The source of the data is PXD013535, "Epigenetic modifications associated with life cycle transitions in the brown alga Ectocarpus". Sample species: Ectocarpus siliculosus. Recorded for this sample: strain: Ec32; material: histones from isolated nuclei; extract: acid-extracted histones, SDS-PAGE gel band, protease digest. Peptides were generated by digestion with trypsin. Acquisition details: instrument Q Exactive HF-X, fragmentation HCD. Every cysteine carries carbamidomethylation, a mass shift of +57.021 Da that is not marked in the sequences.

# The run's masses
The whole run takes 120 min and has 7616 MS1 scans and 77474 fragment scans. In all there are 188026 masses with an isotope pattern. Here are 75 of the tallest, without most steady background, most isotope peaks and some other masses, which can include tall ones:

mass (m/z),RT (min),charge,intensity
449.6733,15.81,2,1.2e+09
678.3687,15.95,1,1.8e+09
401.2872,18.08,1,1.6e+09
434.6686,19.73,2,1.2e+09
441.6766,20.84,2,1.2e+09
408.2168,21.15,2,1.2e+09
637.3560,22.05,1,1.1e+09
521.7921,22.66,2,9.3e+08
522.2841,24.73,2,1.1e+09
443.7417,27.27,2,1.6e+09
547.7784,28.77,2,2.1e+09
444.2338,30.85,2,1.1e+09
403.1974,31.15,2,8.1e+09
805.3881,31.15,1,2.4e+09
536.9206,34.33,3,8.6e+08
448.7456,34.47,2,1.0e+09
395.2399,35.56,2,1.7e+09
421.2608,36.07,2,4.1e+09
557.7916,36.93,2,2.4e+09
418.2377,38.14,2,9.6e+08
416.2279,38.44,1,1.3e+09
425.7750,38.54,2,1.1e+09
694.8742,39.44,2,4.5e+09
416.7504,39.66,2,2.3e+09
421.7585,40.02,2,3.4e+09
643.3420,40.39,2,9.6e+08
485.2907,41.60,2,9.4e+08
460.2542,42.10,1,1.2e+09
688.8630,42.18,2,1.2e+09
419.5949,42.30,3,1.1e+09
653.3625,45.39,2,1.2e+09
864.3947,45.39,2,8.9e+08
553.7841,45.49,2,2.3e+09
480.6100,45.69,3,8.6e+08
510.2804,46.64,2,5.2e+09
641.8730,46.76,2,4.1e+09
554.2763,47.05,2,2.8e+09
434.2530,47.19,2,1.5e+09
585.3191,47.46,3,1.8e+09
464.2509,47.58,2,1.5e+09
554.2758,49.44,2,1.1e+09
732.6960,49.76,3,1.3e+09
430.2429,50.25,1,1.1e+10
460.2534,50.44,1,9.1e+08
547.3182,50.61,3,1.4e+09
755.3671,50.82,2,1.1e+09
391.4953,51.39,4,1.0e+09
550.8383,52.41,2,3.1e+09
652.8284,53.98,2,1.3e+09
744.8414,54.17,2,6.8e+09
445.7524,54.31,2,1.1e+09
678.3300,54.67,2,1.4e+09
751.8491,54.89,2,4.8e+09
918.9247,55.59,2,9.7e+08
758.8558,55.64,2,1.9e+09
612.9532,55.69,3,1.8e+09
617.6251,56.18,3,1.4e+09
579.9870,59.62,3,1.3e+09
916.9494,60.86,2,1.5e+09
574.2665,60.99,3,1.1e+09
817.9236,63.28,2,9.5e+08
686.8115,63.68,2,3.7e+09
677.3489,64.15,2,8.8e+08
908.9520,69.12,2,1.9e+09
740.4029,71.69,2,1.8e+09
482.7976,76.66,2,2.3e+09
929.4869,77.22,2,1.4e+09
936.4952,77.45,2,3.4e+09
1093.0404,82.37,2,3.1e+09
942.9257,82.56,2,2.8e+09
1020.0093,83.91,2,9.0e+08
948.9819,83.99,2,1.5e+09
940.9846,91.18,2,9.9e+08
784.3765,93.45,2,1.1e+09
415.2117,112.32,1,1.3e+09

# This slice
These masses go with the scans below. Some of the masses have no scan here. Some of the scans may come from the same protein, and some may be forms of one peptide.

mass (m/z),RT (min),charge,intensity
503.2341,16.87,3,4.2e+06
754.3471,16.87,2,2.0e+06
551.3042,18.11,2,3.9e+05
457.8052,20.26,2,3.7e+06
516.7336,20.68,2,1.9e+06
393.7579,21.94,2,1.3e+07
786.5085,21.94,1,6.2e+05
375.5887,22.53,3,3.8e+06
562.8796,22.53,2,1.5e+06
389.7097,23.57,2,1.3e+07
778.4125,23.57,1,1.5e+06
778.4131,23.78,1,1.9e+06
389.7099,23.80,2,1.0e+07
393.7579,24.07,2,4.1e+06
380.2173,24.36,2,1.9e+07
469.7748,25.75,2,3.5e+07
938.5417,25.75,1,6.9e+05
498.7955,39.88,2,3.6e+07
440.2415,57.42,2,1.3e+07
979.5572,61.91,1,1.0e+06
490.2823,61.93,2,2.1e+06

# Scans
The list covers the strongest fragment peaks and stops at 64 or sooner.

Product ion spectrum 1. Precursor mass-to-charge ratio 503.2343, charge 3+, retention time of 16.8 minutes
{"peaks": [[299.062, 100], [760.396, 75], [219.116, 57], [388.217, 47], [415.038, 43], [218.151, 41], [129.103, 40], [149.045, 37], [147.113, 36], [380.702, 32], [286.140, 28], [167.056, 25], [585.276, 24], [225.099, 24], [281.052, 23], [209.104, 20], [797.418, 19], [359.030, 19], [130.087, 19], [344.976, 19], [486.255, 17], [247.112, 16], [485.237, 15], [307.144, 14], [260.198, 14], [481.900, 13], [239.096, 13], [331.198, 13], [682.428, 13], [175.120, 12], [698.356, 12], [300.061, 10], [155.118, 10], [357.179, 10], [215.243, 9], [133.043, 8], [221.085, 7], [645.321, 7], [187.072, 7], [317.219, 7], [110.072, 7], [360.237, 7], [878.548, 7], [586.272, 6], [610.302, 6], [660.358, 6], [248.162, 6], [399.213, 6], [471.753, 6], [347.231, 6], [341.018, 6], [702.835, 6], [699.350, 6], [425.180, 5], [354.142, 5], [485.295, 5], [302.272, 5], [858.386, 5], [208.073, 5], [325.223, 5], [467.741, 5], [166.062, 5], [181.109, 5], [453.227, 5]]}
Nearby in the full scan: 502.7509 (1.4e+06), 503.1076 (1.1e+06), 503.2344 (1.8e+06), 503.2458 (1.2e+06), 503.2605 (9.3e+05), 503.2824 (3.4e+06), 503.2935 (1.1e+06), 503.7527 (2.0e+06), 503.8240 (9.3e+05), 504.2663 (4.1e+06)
Annotated peaks: 147.113 is y1 | 248.162 is y2 | 347.231 is y3 | 225.099 is b2 | 354.142 is b3 | 425.180 is b4 | 129.103 is y1-H2O | 130.087 is y1-NH3 | 481.900 is precursor-CH4SO^3 | 110.072 is Imm-H
Putative peptide: SHEAM(+15.99)AGAM(+15.99)KDVTK (0.90)
Source protein: Uncharacterized protein (Esi_0007_0176, D8LRU0)

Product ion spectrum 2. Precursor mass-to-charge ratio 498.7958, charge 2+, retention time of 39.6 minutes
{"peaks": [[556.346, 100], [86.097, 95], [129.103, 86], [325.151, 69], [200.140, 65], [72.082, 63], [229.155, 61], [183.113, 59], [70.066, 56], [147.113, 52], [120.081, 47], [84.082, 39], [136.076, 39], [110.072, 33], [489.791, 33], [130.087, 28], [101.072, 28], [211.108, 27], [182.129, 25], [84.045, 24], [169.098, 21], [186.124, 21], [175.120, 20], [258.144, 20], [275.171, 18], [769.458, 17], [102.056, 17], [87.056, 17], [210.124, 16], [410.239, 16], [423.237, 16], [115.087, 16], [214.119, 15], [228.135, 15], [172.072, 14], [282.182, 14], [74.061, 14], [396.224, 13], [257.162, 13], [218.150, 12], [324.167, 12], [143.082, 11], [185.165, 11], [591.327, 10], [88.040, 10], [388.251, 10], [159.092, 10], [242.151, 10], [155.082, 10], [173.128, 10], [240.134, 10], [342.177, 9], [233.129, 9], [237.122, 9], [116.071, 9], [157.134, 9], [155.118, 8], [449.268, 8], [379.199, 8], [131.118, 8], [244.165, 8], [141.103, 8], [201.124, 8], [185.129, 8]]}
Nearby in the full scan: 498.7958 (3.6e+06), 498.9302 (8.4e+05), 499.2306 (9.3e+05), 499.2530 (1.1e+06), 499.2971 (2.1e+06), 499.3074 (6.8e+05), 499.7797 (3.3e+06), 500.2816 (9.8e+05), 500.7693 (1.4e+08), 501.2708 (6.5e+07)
Annotated peaks: 147.113 is y1 | 275.171 is y2 | 388.251 is y3 | 556.346 is y5 | 769.458 is y7 | 228.135 is b2 | 342.177 is b3 | 129.103 is y1-H2O | 130.087 is y1-NH3 | 257.162 is y2-H2O | 258.144 is y2-NH3 | 210.124 is b2-H2O | 211.108 is b2-NH3 | 324.167 is b3-H2O | 325.151 is b3-NH3 | 423.237 is b4-H2O | 591.327 is b6-H2O | 101.072 is a1 | 200.140 is a2 | 489.791 is precursor-H2O^2 | 141.103 is internal-PA-CO | 157.134 is internal-AL-CO | 169.098 is internal-PA | 185.129 is internal-AL | 186.124 is internal-VN-CO | 214.119 is internal-VN | 242.151 is internal-LQ | 282.182 is internal-PAL | 410.239 is internal-VNVP | 70.066 is Imm-P | 72.082 is Imm-V | 84.045 is Imm-Q-NH3 | 84.082 is Imm-K-NH3 | 86.097 is Imm-L/I | 87.056 is Imm-N
Putative peptide: QVNVPALQK (0.99)
Source protein: Uncharacterized protein (Esi_0007_0176, D8LRU0)

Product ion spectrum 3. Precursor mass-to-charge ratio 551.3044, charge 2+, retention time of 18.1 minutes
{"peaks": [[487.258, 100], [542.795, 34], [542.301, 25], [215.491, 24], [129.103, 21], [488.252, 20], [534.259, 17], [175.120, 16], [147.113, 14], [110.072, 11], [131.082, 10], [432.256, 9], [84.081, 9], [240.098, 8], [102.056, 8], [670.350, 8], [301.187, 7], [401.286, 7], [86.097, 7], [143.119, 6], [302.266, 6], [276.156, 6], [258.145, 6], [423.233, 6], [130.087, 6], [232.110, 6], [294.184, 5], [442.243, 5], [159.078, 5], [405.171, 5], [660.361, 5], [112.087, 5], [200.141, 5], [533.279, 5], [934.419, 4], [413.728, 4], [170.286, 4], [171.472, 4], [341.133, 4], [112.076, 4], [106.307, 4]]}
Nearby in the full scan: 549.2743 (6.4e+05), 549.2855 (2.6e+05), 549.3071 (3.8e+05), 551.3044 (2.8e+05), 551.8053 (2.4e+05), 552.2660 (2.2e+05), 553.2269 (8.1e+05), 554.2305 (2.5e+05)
Annotated peaks: 147.113 is y1 | 276.156 is y2 | 432.256 is y3 | 660.361 is y5 | 442.243 is b4 | 670.350 is b6 | 413.728 is b7^2 | 129.103 is y1-H2O | 130.087 is y1-NH3 | 258.145 is y2-H2O | 143.119 is a2 | 542.301 is precursor-H2O^2 | 542.795 is precursor-NH3^2 | 84.081 is Imm-K-NH3 | 86.097 is Imm-L/I | 102.056 is Imm-E | 112.087 is Imm-R-NH3
Putative peptide: AVRDIDREK (0.95)
Source protein: Uncharacterized protein (Esi_0007_0176, D8LRU0)

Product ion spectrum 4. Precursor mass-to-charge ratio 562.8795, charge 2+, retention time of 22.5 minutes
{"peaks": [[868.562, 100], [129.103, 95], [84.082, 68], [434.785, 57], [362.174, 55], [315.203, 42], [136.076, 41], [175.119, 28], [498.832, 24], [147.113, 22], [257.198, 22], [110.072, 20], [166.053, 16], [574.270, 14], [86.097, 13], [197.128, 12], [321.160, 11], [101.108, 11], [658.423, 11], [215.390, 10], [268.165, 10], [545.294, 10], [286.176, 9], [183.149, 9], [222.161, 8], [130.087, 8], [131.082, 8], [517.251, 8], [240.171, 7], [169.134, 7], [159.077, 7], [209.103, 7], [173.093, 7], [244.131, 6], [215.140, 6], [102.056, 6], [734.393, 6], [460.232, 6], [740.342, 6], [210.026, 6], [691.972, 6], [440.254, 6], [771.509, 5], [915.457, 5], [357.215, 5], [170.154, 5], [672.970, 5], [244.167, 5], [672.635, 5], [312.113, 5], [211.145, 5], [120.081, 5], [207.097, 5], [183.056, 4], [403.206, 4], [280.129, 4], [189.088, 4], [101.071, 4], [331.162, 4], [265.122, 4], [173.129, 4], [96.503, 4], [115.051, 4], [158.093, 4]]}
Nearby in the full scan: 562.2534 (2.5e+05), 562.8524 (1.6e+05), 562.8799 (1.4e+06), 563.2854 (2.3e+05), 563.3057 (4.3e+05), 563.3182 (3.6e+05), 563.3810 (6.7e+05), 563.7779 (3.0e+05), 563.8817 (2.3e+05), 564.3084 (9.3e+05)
Annotated peaks: 175.119 is y1 | 658.423 is y5 | 771.509 is y6 | 868.562 is y7 | 434.785 is y7^2 | 498.832 is y8^2 | 257.198 is b2 | 158.093 is y1-NH3 | 240.171 is b2-NH3 | 101.108 is a1 | 84.082 is Imm-K-NH3 | 86.097 is Imm-L/I | 102.056 is Imm-E
Putative peptide: KKPLKEILR (0.99)
Source protein: Uncharacterized protein (Esi_0007_0176, D8LRU0)

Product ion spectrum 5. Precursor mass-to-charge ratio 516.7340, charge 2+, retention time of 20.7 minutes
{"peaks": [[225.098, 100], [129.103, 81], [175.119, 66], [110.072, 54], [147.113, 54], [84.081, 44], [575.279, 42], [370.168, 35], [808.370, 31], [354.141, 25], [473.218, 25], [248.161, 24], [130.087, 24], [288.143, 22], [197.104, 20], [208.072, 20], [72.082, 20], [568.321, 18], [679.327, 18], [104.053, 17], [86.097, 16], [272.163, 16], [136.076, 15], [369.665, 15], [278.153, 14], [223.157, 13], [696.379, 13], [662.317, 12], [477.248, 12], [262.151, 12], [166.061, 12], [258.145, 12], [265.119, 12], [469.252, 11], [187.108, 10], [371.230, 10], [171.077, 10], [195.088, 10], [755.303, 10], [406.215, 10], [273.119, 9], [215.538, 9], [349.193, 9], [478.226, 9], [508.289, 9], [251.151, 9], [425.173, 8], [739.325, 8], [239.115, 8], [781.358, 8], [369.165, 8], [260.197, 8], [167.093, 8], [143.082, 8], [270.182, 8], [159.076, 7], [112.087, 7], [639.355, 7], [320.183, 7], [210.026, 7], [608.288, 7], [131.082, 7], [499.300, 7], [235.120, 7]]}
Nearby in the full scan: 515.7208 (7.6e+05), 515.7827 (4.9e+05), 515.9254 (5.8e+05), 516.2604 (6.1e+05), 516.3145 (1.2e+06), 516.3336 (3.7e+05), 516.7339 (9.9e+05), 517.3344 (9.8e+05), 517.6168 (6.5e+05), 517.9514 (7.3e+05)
Compared with scan 1, this peptide measures about 475.23 Da lighter. Recurring here: scan 1's b2, b3 and y1.
Annotated peaks: 147.113 is y1 | 278.153 is y2 | 349.193 is y3 | 406.215 is y4 | 477.248 is y5 | 608.288 is y6 | 679.327 is y7 | 808.370 is y8 | 473.218 is y9^2 | 225.098 is b2 | 354.141 is b3 | 129.103 is y1-H2O | 130.087 is y1-NH3 | 197.104 is a2 | 84.081 is Imm-K-NH3 | 104.053 is Imm-M | 110.072 is Imm-H
Putative peptide: SHEAMAGAMK (0.99)
Source protein: Uncharacterized protein (Esi_0007_0176, D8LRU0)

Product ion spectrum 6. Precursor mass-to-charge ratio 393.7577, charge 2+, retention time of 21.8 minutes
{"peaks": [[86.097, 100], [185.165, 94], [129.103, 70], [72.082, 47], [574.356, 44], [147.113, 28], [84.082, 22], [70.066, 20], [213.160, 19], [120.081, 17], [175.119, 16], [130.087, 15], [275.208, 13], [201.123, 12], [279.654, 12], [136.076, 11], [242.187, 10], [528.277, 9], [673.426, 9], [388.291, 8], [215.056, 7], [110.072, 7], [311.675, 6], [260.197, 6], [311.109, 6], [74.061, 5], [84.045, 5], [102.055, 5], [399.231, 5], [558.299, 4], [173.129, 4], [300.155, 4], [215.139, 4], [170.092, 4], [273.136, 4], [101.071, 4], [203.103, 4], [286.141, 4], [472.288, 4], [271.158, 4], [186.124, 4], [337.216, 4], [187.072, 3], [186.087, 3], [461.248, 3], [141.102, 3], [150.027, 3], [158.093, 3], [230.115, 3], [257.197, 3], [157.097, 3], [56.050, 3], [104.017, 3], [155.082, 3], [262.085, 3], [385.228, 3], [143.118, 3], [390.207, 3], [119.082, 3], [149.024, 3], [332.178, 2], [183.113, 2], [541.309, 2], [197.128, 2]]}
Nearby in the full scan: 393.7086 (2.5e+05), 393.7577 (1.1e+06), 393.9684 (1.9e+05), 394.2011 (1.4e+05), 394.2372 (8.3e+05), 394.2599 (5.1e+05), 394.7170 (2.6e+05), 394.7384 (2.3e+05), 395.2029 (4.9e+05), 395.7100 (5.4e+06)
Annotated peaks: 147.113 is y1 | 275.208 is y2 | 388.291 is y3 | 574.356 is y5 | 673.426 is y6 | 337.216 is y6^2 | 213.160 is b2 | 129.103 is y1-H2O | 130.087 is y1-NH3 | 257.197 is y2-H2O | 185.165 is a2 | 242.187 is a3 | 157.097 is internal-VG | 187.072 is internal-GE | 286.141 is internal-VGE | 300.155 is internal-GEI | 72.082 is Imm-V | 84.045 is Imm-E-H2O | 84.082 is Imm-K-NH3 | 86.097 is Imm-L/I | 102.055 is Imm-E
Putative peptide: LVGEIKK (0.98)
Source protein: Uncharacterized protein (Esi_0007_0176, D8LRU0)

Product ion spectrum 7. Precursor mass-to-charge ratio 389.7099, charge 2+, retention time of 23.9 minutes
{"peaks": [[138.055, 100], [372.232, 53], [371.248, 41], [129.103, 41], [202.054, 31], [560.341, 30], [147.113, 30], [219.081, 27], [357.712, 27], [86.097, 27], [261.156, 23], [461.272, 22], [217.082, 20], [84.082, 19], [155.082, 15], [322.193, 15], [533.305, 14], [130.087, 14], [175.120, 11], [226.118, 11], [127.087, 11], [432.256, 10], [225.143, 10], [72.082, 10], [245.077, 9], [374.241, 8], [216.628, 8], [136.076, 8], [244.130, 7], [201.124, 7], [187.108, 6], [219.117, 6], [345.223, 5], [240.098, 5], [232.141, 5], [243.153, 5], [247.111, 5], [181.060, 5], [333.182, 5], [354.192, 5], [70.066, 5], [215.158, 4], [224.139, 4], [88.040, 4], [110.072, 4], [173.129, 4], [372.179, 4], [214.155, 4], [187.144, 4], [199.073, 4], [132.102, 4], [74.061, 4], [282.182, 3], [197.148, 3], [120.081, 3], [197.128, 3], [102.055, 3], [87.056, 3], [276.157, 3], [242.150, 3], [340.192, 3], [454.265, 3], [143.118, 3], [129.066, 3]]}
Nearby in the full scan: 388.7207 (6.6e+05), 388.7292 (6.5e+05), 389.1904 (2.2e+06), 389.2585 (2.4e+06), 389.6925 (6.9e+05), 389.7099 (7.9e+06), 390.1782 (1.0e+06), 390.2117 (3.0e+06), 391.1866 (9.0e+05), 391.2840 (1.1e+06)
Annotated peaks: 147.113 is y1 | 261.156 is y2 | 374.241 is y3 | 461.272 is y4 | 560.341 is y5 | 354.192 is y6^2 | 219.081 is b2 | 129.103 is y1-H2O | 130.087 is y1-NH3 | 244.130 is y2-NH3 | 322.193 is y6-CH4SO^2 | 155.082 is b2-CH4SO | 454.265 is b5-CH4SO | 357.712 is precursor-CH4SO^2 | 72.082 is Imm-V | 84.082 is Imm-K-NH3 | 86.097 is Imm-L/I | 87.056 is Imm-N
Putative peptide: AM(+15.99)VSLNK (0.99)
Source protein: Uncharacterized protein (Esi_0007_0176, D8LRU0)

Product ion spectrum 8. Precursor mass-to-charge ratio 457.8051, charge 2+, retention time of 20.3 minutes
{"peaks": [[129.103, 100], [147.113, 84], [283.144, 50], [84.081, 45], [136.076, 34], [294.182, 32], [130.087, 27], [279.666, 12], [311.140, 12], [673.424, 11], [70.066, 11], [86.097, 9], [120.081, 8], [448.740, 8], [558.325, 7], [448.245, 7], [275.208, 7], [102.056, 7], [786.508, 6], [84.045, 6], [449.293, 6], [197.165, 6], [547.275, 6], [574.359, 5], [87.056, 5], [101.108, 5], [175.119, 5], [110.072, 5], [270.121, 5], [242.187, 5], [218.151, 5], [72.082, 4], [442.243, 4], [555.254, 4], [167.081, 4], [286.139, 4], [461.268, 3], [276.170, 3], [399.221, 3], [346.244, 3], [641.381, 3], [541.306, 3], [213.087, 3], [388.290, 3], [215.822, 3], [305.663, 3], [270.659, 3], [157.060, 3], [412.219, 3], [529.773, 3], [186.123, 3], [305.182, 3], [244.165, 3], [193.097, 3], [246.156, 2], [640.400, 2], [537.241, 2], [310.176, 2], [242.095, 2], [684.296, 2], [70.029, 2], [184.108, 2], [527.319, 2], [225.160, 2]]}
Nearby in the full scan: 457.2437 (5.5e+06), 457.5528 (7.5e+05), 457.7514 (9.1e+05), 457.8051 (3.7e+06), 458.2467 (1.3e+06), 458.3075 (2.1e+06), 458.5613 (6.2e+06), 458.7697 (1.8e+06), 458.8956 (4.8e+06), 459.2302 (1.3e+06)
Compared with scan 6, this peptide measures about 128.09 Da heavier. The peaks in common include that scan's y1, y2, y3, y5 and y6.
Annotated peaks: 147.113 is y1 | 275.208 is y2 | 388.290 is y3 | 574.359 is y5 | 673.424 is y6 | 786.508 is y7 | 242.187 is b2 | 527.319 is b5 | 640.400 is b6 | 129.103 is y1-H2O | 130.087 is y1-NH3 | 225.160 is b2-NH3 | 101.108 is a1 | 449.293 is precursor-NH3^2 | 286.139 is internal-VGE | 399.221 is internal-LVGE | 72.082 is Imm-V | 84.045 is Imm-E-H2O | 84.081 is Imm-K-NH3 | 86.097 is Imm-L/I | 102.056 is Imm-E
Putative peptide: KLVGEIKK (0.90)
Source protein: Uncharacterized protein (Esi_0007_0176, D8LRU0)

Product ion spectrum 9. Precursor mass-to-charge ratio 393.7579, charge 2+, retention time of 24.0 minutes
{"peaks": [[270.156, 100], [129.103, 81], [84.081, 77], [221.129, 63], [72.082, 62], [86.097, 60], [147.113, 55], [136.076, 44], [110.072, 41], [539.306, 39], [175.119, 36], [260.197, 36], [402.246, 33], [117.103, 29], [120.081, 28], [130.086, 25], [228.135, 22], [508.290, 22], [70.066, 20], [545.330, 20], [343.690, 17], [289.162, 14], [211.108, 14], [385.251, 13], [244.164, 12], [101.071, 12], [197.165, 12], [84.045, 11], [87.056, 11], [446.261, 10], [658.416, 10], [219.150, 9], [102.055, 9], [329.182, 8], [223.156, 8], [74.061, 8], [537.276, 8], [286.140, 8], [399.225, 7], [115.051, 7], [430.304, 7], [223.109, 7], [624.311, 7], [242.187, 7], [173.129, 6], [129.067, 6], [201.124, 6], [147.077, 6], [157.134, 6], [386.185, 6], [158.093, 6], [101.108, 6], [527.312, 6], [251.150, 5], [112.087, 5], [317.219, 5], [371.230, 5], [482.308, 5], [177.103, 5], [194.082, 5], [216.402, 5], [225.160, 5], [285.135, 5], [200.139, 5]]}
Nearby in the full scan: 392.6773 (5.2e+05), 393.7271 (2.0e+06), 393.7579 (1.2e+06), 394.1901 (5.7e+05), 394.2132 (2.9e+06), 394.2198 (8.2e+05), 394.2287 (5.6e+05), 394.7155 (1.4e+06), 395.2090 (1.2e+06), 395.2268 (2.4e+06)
Relative to scan 8, this peptide measures about 128.09 Da lighter. Recurring here: that scan's b2 and y1. Moved by the same mass: scan 8's y3 to 260.197 (y2 here), y5 to 446.261 (y4 here), y6 to 545.330 (y5 here), y7 to 658.416 (y6 here).
Annotated peaks: 147.113 is y1 | 260.197 is y2 | 446.261 is y4 | 545.330 is y5 | 658.416 is y6 | 242.187 is b2 | 129.103 is y1-H2O | 130.086 is y1-NH3 | 371.230 is y3-H2O | 225.160 is b2-NH3 | 101.108 is a1 | 286.140 is internal-VGE | 399.225 is internal-LVGE | 72.082 is Imm-V | 84.045 is Imm-E-H2O | 84.081 is Imm-K-NH3 | 86.097 is Imm-L/I | 102.055 is Imm-E
Putative peptide: KLVGEIK (0.80)
Source protein: Uncharacterized protein (Esi_0007_0176, D8LRU0), if the peptide is right

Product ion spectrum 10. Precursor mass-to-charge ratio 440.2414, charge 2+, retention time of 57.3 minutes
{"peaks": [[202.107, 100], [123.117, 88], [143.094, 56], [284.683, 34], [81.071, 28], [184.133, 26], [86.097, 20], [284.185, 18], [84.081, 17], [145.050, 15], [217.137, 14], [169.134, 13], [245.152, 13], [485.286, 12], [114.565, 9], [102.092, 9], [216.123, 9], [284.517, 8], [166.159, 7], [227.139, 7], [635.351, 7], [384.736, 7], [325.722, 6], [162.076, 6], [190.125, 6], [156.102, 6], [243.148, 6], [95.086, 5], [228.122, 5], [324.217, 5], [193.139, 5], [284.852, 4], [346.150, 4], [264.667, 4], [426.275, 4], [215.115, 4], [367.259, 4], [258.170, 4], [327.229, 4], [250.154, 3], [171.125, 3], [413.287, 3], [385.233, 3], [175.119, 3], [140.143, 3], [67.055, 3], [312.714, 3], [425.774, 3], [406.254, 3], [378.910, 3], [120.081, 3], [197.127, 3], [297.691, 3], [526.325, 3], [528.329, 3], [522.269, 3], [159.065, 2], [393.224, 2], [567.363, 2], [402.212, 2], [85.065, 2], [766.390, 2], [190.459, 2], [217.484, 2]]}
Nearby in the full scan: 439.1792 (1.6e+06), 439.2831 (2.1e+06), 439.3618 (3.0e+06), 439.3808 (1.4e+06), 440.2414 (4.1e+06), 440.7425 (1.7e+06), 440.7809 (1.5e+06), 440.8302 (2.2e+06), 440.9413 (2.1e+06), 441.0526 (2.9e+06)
Annotated peaks: 175.119 is y1 | 393.224 is y3 | 522.269 is y4 | 635.351 is y5 | 766.390 is y6 | 217.137 is a2 | 86.097 is Imm-L/I | 120.081 is Imm-F
Putative peptide: IMLEFAR (0.90)
Source protein: Uncharacterized protein (Esi_0007_0176, D8LRU0)

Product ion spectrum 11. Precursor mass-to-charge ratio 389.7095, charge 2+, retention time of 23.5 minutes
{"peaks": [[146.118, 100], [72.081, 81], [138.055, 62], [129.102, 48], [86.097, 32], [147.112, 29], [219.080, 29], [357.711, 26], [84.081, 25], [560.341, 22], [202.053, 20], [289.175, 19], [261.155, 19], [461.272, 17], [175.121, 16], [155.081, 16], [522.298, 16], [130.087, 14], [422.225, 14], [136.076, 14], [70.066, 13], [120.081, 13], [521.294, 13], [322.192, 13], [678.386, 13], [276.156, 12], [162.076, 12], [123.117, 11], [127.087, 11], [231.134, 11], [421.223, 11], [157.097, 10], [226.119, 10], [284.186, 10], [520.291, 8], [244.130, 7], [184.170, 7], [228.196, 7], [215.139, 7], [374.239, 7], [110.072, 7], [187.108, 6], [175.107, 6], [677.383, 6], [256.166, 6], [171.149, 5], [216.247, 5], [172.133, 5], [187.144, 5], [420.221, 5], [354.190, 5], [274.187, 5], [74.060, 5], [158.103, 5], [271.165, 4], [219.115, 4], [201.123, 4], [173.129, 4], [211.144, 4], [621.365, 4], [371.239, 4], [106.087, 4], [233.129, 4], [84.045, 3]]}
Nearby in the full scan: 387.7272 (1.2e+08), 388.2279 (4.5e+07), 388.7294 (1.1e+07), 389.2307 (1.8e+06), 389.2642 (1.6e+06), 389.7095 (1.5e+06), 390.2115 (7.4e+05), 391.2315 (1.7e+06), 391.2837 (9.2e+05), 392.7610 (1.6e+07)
Same precursor as scan 7 and at about the same time. Recurring here: scan 7's b2, y1, y2, y3, y4, y5 and y6^2.
Annotated peaks: 147.112 is y1 | 261.155 is y2 | 374.239 is y3 | 461.272 is y4 | 560.341 is y5 | 354.190 is y6^2 | 219.080 is b2 | 129.102 is y1-H2O | 130.087 is y1-NH3 | 244.130 is y2-NH3 | 322.192 is y6-CH4SO^2 | 155.081 is b2-CH4SO | 357.711 is precursor-CH4SO^2 | 72.081 is Imm-V | 84.081 is Imm-K-NH3 | 86.097 is Imm-L/I
Putative peptide: AM(+15.99)VSLNK (0.99)
Source protein: Uncharacterized protein (Esi_0007_0176, D8LRU0)

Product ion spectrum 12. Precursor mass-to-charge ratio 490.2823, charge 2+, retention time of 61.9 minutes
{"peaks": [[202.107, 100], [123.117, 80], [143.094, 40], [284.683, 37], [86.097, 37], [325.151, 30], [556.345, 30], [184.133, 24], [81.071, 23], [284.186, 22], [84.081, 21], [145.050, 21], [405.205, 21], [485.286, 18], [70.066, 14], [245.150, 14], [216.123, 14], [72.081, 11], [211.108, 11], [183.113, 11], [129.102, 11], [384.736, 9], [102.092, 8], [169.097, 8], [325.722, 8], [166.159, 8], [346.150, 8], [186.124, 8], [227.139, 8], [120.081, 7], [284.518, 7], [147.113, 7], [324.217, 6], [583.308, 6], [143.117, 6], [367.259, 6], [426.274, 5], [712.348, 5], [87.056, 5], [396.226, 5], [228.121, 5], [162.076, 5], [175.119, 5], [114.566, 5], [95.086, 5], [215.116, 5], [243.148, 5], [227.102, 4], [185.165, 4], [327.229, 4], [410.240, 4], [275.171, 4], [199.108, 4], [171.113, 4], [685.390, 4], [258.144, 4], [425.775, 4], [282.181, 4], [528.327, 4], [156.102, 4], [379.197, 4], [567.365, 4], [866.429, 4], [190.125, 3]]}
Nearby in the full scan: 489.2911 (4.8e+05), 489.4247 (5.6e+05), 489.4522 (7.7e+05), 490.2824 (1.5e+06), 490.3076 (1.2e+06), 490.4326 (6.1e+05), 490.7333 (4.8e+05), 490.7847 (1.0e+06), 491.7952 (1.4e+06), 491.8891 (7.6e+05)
Compared with scan 2, this peptide measures about 17.03 Da lighter. Recurring here: scan 2's y1, y2 and y5. Moved by the same mass: that scan's b2 to 211.108, b3 to 325.151.
Annotated peaks: 147.113 is y1 | 275.171 is y2 | 556.345 is y5 | 211.108 is b2 | 325.151 is b3 | 129.102 is y1-H2O | 258.144 is y2-NH3 | 183.113 is a2 | 70.066 is Imm-P | 72.081 is Imm-V | 84.081 is Imm-K-NH3 | 86.097 is Imm-L/I | 87.056 is Imm-N
Putative peptide: (-17.03)-QVNVPALQK (0.99)
Source protein: Uncharacterized protein (Esi_0007_0176, D8LRU0)

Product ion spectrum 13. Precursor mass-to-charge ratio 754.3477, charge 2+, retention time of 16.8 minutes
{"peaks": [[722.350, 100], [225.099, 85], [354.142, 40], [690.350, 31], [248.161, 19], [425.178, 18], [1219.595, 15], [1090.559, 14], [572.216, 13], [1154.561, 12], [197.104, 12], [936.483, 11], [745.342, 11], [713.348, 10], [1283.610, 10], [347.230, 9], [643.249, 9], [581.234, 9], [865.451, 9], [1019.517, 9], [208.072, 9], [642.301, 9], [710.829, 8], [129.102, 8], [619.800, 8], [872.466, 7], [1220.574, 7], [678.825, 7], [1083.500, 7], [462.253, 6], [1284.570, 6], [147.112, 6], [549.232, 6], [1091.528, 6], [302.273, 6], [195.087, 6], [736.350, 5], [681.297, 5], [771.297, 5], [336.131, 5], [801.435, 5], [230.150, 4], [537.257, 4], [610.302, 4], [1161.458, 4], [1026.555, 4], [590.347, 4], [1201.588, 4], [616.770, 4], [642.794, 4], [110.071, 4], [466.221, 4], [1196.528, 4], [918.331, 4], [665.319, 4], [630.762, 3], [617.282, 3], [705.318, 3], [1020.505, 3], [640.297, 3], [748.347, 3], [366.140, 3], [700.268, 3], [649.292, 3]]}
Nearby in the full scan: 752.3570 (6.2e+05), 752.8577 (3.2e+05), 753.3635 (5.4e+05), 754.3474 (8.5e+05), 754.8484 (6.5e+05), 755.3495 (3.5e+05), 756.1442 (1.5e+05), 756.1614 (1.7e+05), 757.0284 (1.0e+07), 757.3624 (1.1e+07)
Same neutral mass as scan 1, at another charge and at about the same time. Shared peaks include scan 1's b2, b3, b4, y1, y2 and y3.
Annotated peaks: 147.112 is y1 | 248.161 is y2 | 347.230 is y3 | 462.253 is y4 | 590.347 is y5 | 865.451 is y8 | 936.483 is y9 | 1083.500 is y10 | 1154.561 is y11 | 1283.610 is y12 | 642.301 is y12^2 | 710.829 is y13^2 | 225.099 is b2 | 354.142 is b3 | 425.178 is b4 | 572.216 is b5 | 643.249 is b6 | 700.268 is b7 | 771.297 is b8 | 918.331 is b9 | 1161.458 is b11 | 581.234 is b11^2 | 630.762 is b12^2 | 681.297 is b13^2 | 129.102 is y1-H2O | 230.150 is y2-H2O | 1019.517 is y10-CH4SO | 1090.559 is y11-CH4SO | 1219.595 is y12-CH4SO | 610.302 is y12-CH4SO^2 | 336.131 is b3-H2O | 1196.528 is b12-CH4SO | 197.104 is a2 | 722.350 is precursor-CH4SO^2 | 745.342 is precursor-H2O^2 | 110.071 is Imm-H
Putative peptide: SHEAM(+15.99)AGAM(+15.99)KDVTK (0.99)
Source protein: Uncharacterized protein (Esi_0007_0176, D8LRU0)

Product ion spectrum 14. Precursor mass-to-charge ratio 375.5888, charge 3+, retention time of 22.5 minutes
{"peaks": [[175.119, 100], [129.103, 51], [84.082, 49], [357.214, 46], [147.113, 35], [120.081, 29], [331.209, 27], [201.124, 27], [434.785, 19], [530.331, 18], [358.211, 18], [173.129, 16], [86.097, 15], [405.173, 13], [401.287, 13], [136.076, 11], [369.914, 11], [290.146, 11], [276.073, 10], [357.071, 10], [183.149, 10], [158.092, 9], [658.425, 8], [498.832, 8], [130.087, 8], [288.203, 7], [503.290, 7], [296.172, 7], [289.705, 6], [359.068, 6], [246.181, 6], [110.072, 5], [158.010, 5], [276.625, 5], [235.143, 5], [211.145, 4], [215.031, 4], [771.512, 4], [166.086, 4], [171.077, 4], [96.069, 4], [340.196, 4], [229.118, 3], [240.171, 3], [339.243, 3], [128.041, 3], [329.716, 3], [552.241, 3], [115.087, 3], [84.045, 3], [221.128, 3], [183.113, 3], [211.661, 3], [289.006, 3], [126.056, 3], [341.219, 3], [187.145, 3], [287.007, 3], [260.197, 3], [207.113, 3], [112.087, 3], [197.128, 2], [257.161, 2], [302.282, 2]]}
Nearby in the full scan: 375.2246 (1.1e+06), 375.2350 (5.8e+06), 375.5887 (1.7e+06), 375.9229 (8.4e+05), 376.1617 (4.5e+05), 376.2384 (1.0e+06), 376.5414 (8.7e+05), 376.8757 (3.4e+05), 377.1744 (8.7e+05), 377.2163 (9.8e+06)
Same neutral mass as scan 4, in a different charge state and at about the same time. The peaks in common include that scan's y1, y5, y6, y7^2 and y8^2.
Annotated peaks: 175.119 is y1 | 288.203 is y2 | 401.287 is y3 | 530.331 is y4 | 658.425 is y5 | 329.716 is y5^2 | 771.512 is y6 | 434.785 is y7^2 | 498.832 is y8^2 | 129.103 is b2^2 | 158.092 is y1-NH3 | 240.171 is b2-NH3 | 289.705 is b5-NH3^2 | 369.914 is precursor-NH3^3 | 84.045 is Imm-E-H2O | 84.082 is Imm-K-NH3 | 86.097 is Imm-L/I | 112.087 is Imm-R-NH3
Putative peptide: KKPLKEILR (0.99)
Source protein: Uncharacterized protein (Esi_0007_0176, D8LRU0)

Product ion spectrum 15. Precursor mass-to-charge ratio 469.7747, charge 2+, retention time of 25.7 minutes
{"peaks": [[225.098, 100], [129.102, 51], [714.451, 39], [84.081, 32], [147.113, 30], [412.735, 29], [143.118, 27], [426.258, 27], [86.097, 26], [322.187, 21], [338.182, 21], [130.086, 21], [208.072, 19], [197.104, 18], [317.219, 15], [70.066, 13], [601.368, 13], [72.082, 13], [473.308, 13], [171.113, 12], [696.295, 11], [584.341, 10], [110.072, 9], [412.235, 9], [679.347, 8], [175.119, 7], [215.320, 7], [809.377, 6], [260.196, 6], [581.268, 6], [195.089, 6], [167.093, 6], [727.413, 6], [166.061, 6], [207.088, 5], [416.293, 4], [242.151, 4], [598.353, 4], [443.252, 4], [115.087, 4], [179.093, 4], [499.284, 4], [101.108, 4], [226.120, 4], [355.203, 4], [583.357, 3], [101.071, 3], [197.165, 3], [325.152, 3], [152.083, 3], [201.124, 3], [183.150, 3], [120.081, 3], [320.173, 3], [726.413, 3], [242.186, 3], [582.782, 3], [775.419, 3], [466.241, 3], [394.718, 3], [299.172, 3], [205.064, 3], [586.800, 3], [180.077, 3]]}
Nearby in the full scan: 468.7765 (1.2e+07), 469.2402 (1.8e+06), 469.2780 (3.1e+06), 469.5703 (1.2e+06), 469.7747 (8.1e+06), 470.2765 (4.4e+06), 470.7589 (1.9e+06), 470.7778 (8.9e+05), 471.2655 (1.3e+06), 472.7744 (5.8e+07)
Annotated peaks: 147.113 is y1 | 260.196 is y2 | 317.219 is y3 | 473.308 is y5 | 601.368 is y6 | 714.451 is y7 | 426.258 is y8^2 | 225.098 is b2 | 338.182 is b3 | 466.241 is b4 | 679.347 is b7 | 129.102 is y1-H2O | 130.086 is y1-NH3 | 242.186 is y2-H2O | 584.341 is y6-NH3 | 207.088 is b2-H2O | 320.173 is b3-H2O | 197.104 is a2 | 143.118 is internal-GL-CO | 171.113 is internal-GL | 242.151 is internal-LQ | 299.172 is internal-LQG | 72.082 is Imm-V | 84.081 is Imm-K-NH3 | 86.097 is Imm-L/I | 101.071 is Imm-Q | 101.108 is Imm-K | 110.072 is Imm-H
Putative peptide: SHLQGVGLK (0.99)
Source protein: Uncharacterized protein (Esi_0007_0176, D8LRU0)

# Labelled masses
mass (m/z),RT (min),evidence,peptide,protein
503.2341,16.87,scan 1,SHEAM(+15.99)AGAM(+15.99)KDVTK,Uncharacterized protein (D8LRU0)
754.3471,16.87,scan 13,SHEAM(+15.99)AGAM(+15.99)KDVTK,Uncharacterized protein (D8LRU0)
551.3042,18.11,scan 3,AVRDIDREK,Uncharacterized protein (D8LRU0)
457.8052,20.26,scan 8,KLVGEIKK,Uncharacterized protein (D8LRU0)
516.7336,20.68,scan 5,SHEAMAGAMK,Uncharacterized protein (D8LRU0)
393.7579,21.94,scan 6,LVGEIKK,Uncharacterized protein (D8LRU0)
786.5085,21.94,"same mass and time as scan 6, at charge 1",LVGEIKK,Uncharacterized protein (D8LRU0)
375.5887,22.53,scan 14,KKPLKEILR,Uncharacterized protein (D8LRU0)
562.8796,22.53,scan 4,KKPLKEILR,Uncharacterized protein (D8LRU0)
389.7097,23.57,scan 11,AM(+15.99)VSLNK,Uncharacterized protein (D8LRU0)
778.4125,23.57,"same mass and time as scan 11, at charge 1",AM(+15.99)VSLNK,Uncharacterized protein (D8LRU0)
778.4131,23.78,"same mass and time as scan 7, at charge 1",AM(+15.99)VSLNK,Uncharacterized protein (D8LRU0)
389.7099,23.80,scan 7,AM(+15.99)VSLNK,Uncharacterized protein (D8LRU0)
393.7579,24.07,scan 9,KLVGEIK (uncertain),"Uncharacterized protein (D8LRU0), if the peptide is right"
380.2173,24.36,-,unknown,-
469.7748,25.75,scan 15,SHLQGVGLK,Uncharacterized protein (D8LRU0)
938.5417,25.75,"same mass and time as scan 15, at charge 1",SHLQGVGLK,Uncharacterized protein (D8LRU0)
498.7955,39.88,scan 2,QVNVPALQK,Uncharacterized protein (D8LRU0)
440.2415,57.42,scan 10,IMLEFAR,Uncharacterized protein (D8LRU0)
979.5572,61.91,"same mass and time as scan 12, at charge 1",(-17.03)-QVNVPALQK,Uncharacterized protein (D8LRU0)
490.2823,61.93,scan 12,(-17.03)-QVNVPALQK,Uncharacterized protein (D8LRU0)

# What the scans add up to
- Scans 1, 2, 3, 4, 5, 6, 7, 8, 10, 11, 12, 13, 14 and 15: 10 peptides of Uncharacterized protein (Esi_0007_0176, D8LRU0). These scans cover residues 11-19, 28-36, 45-52, 84-92 and 98-134 of its 247 residues. Scan 9 may belong here too.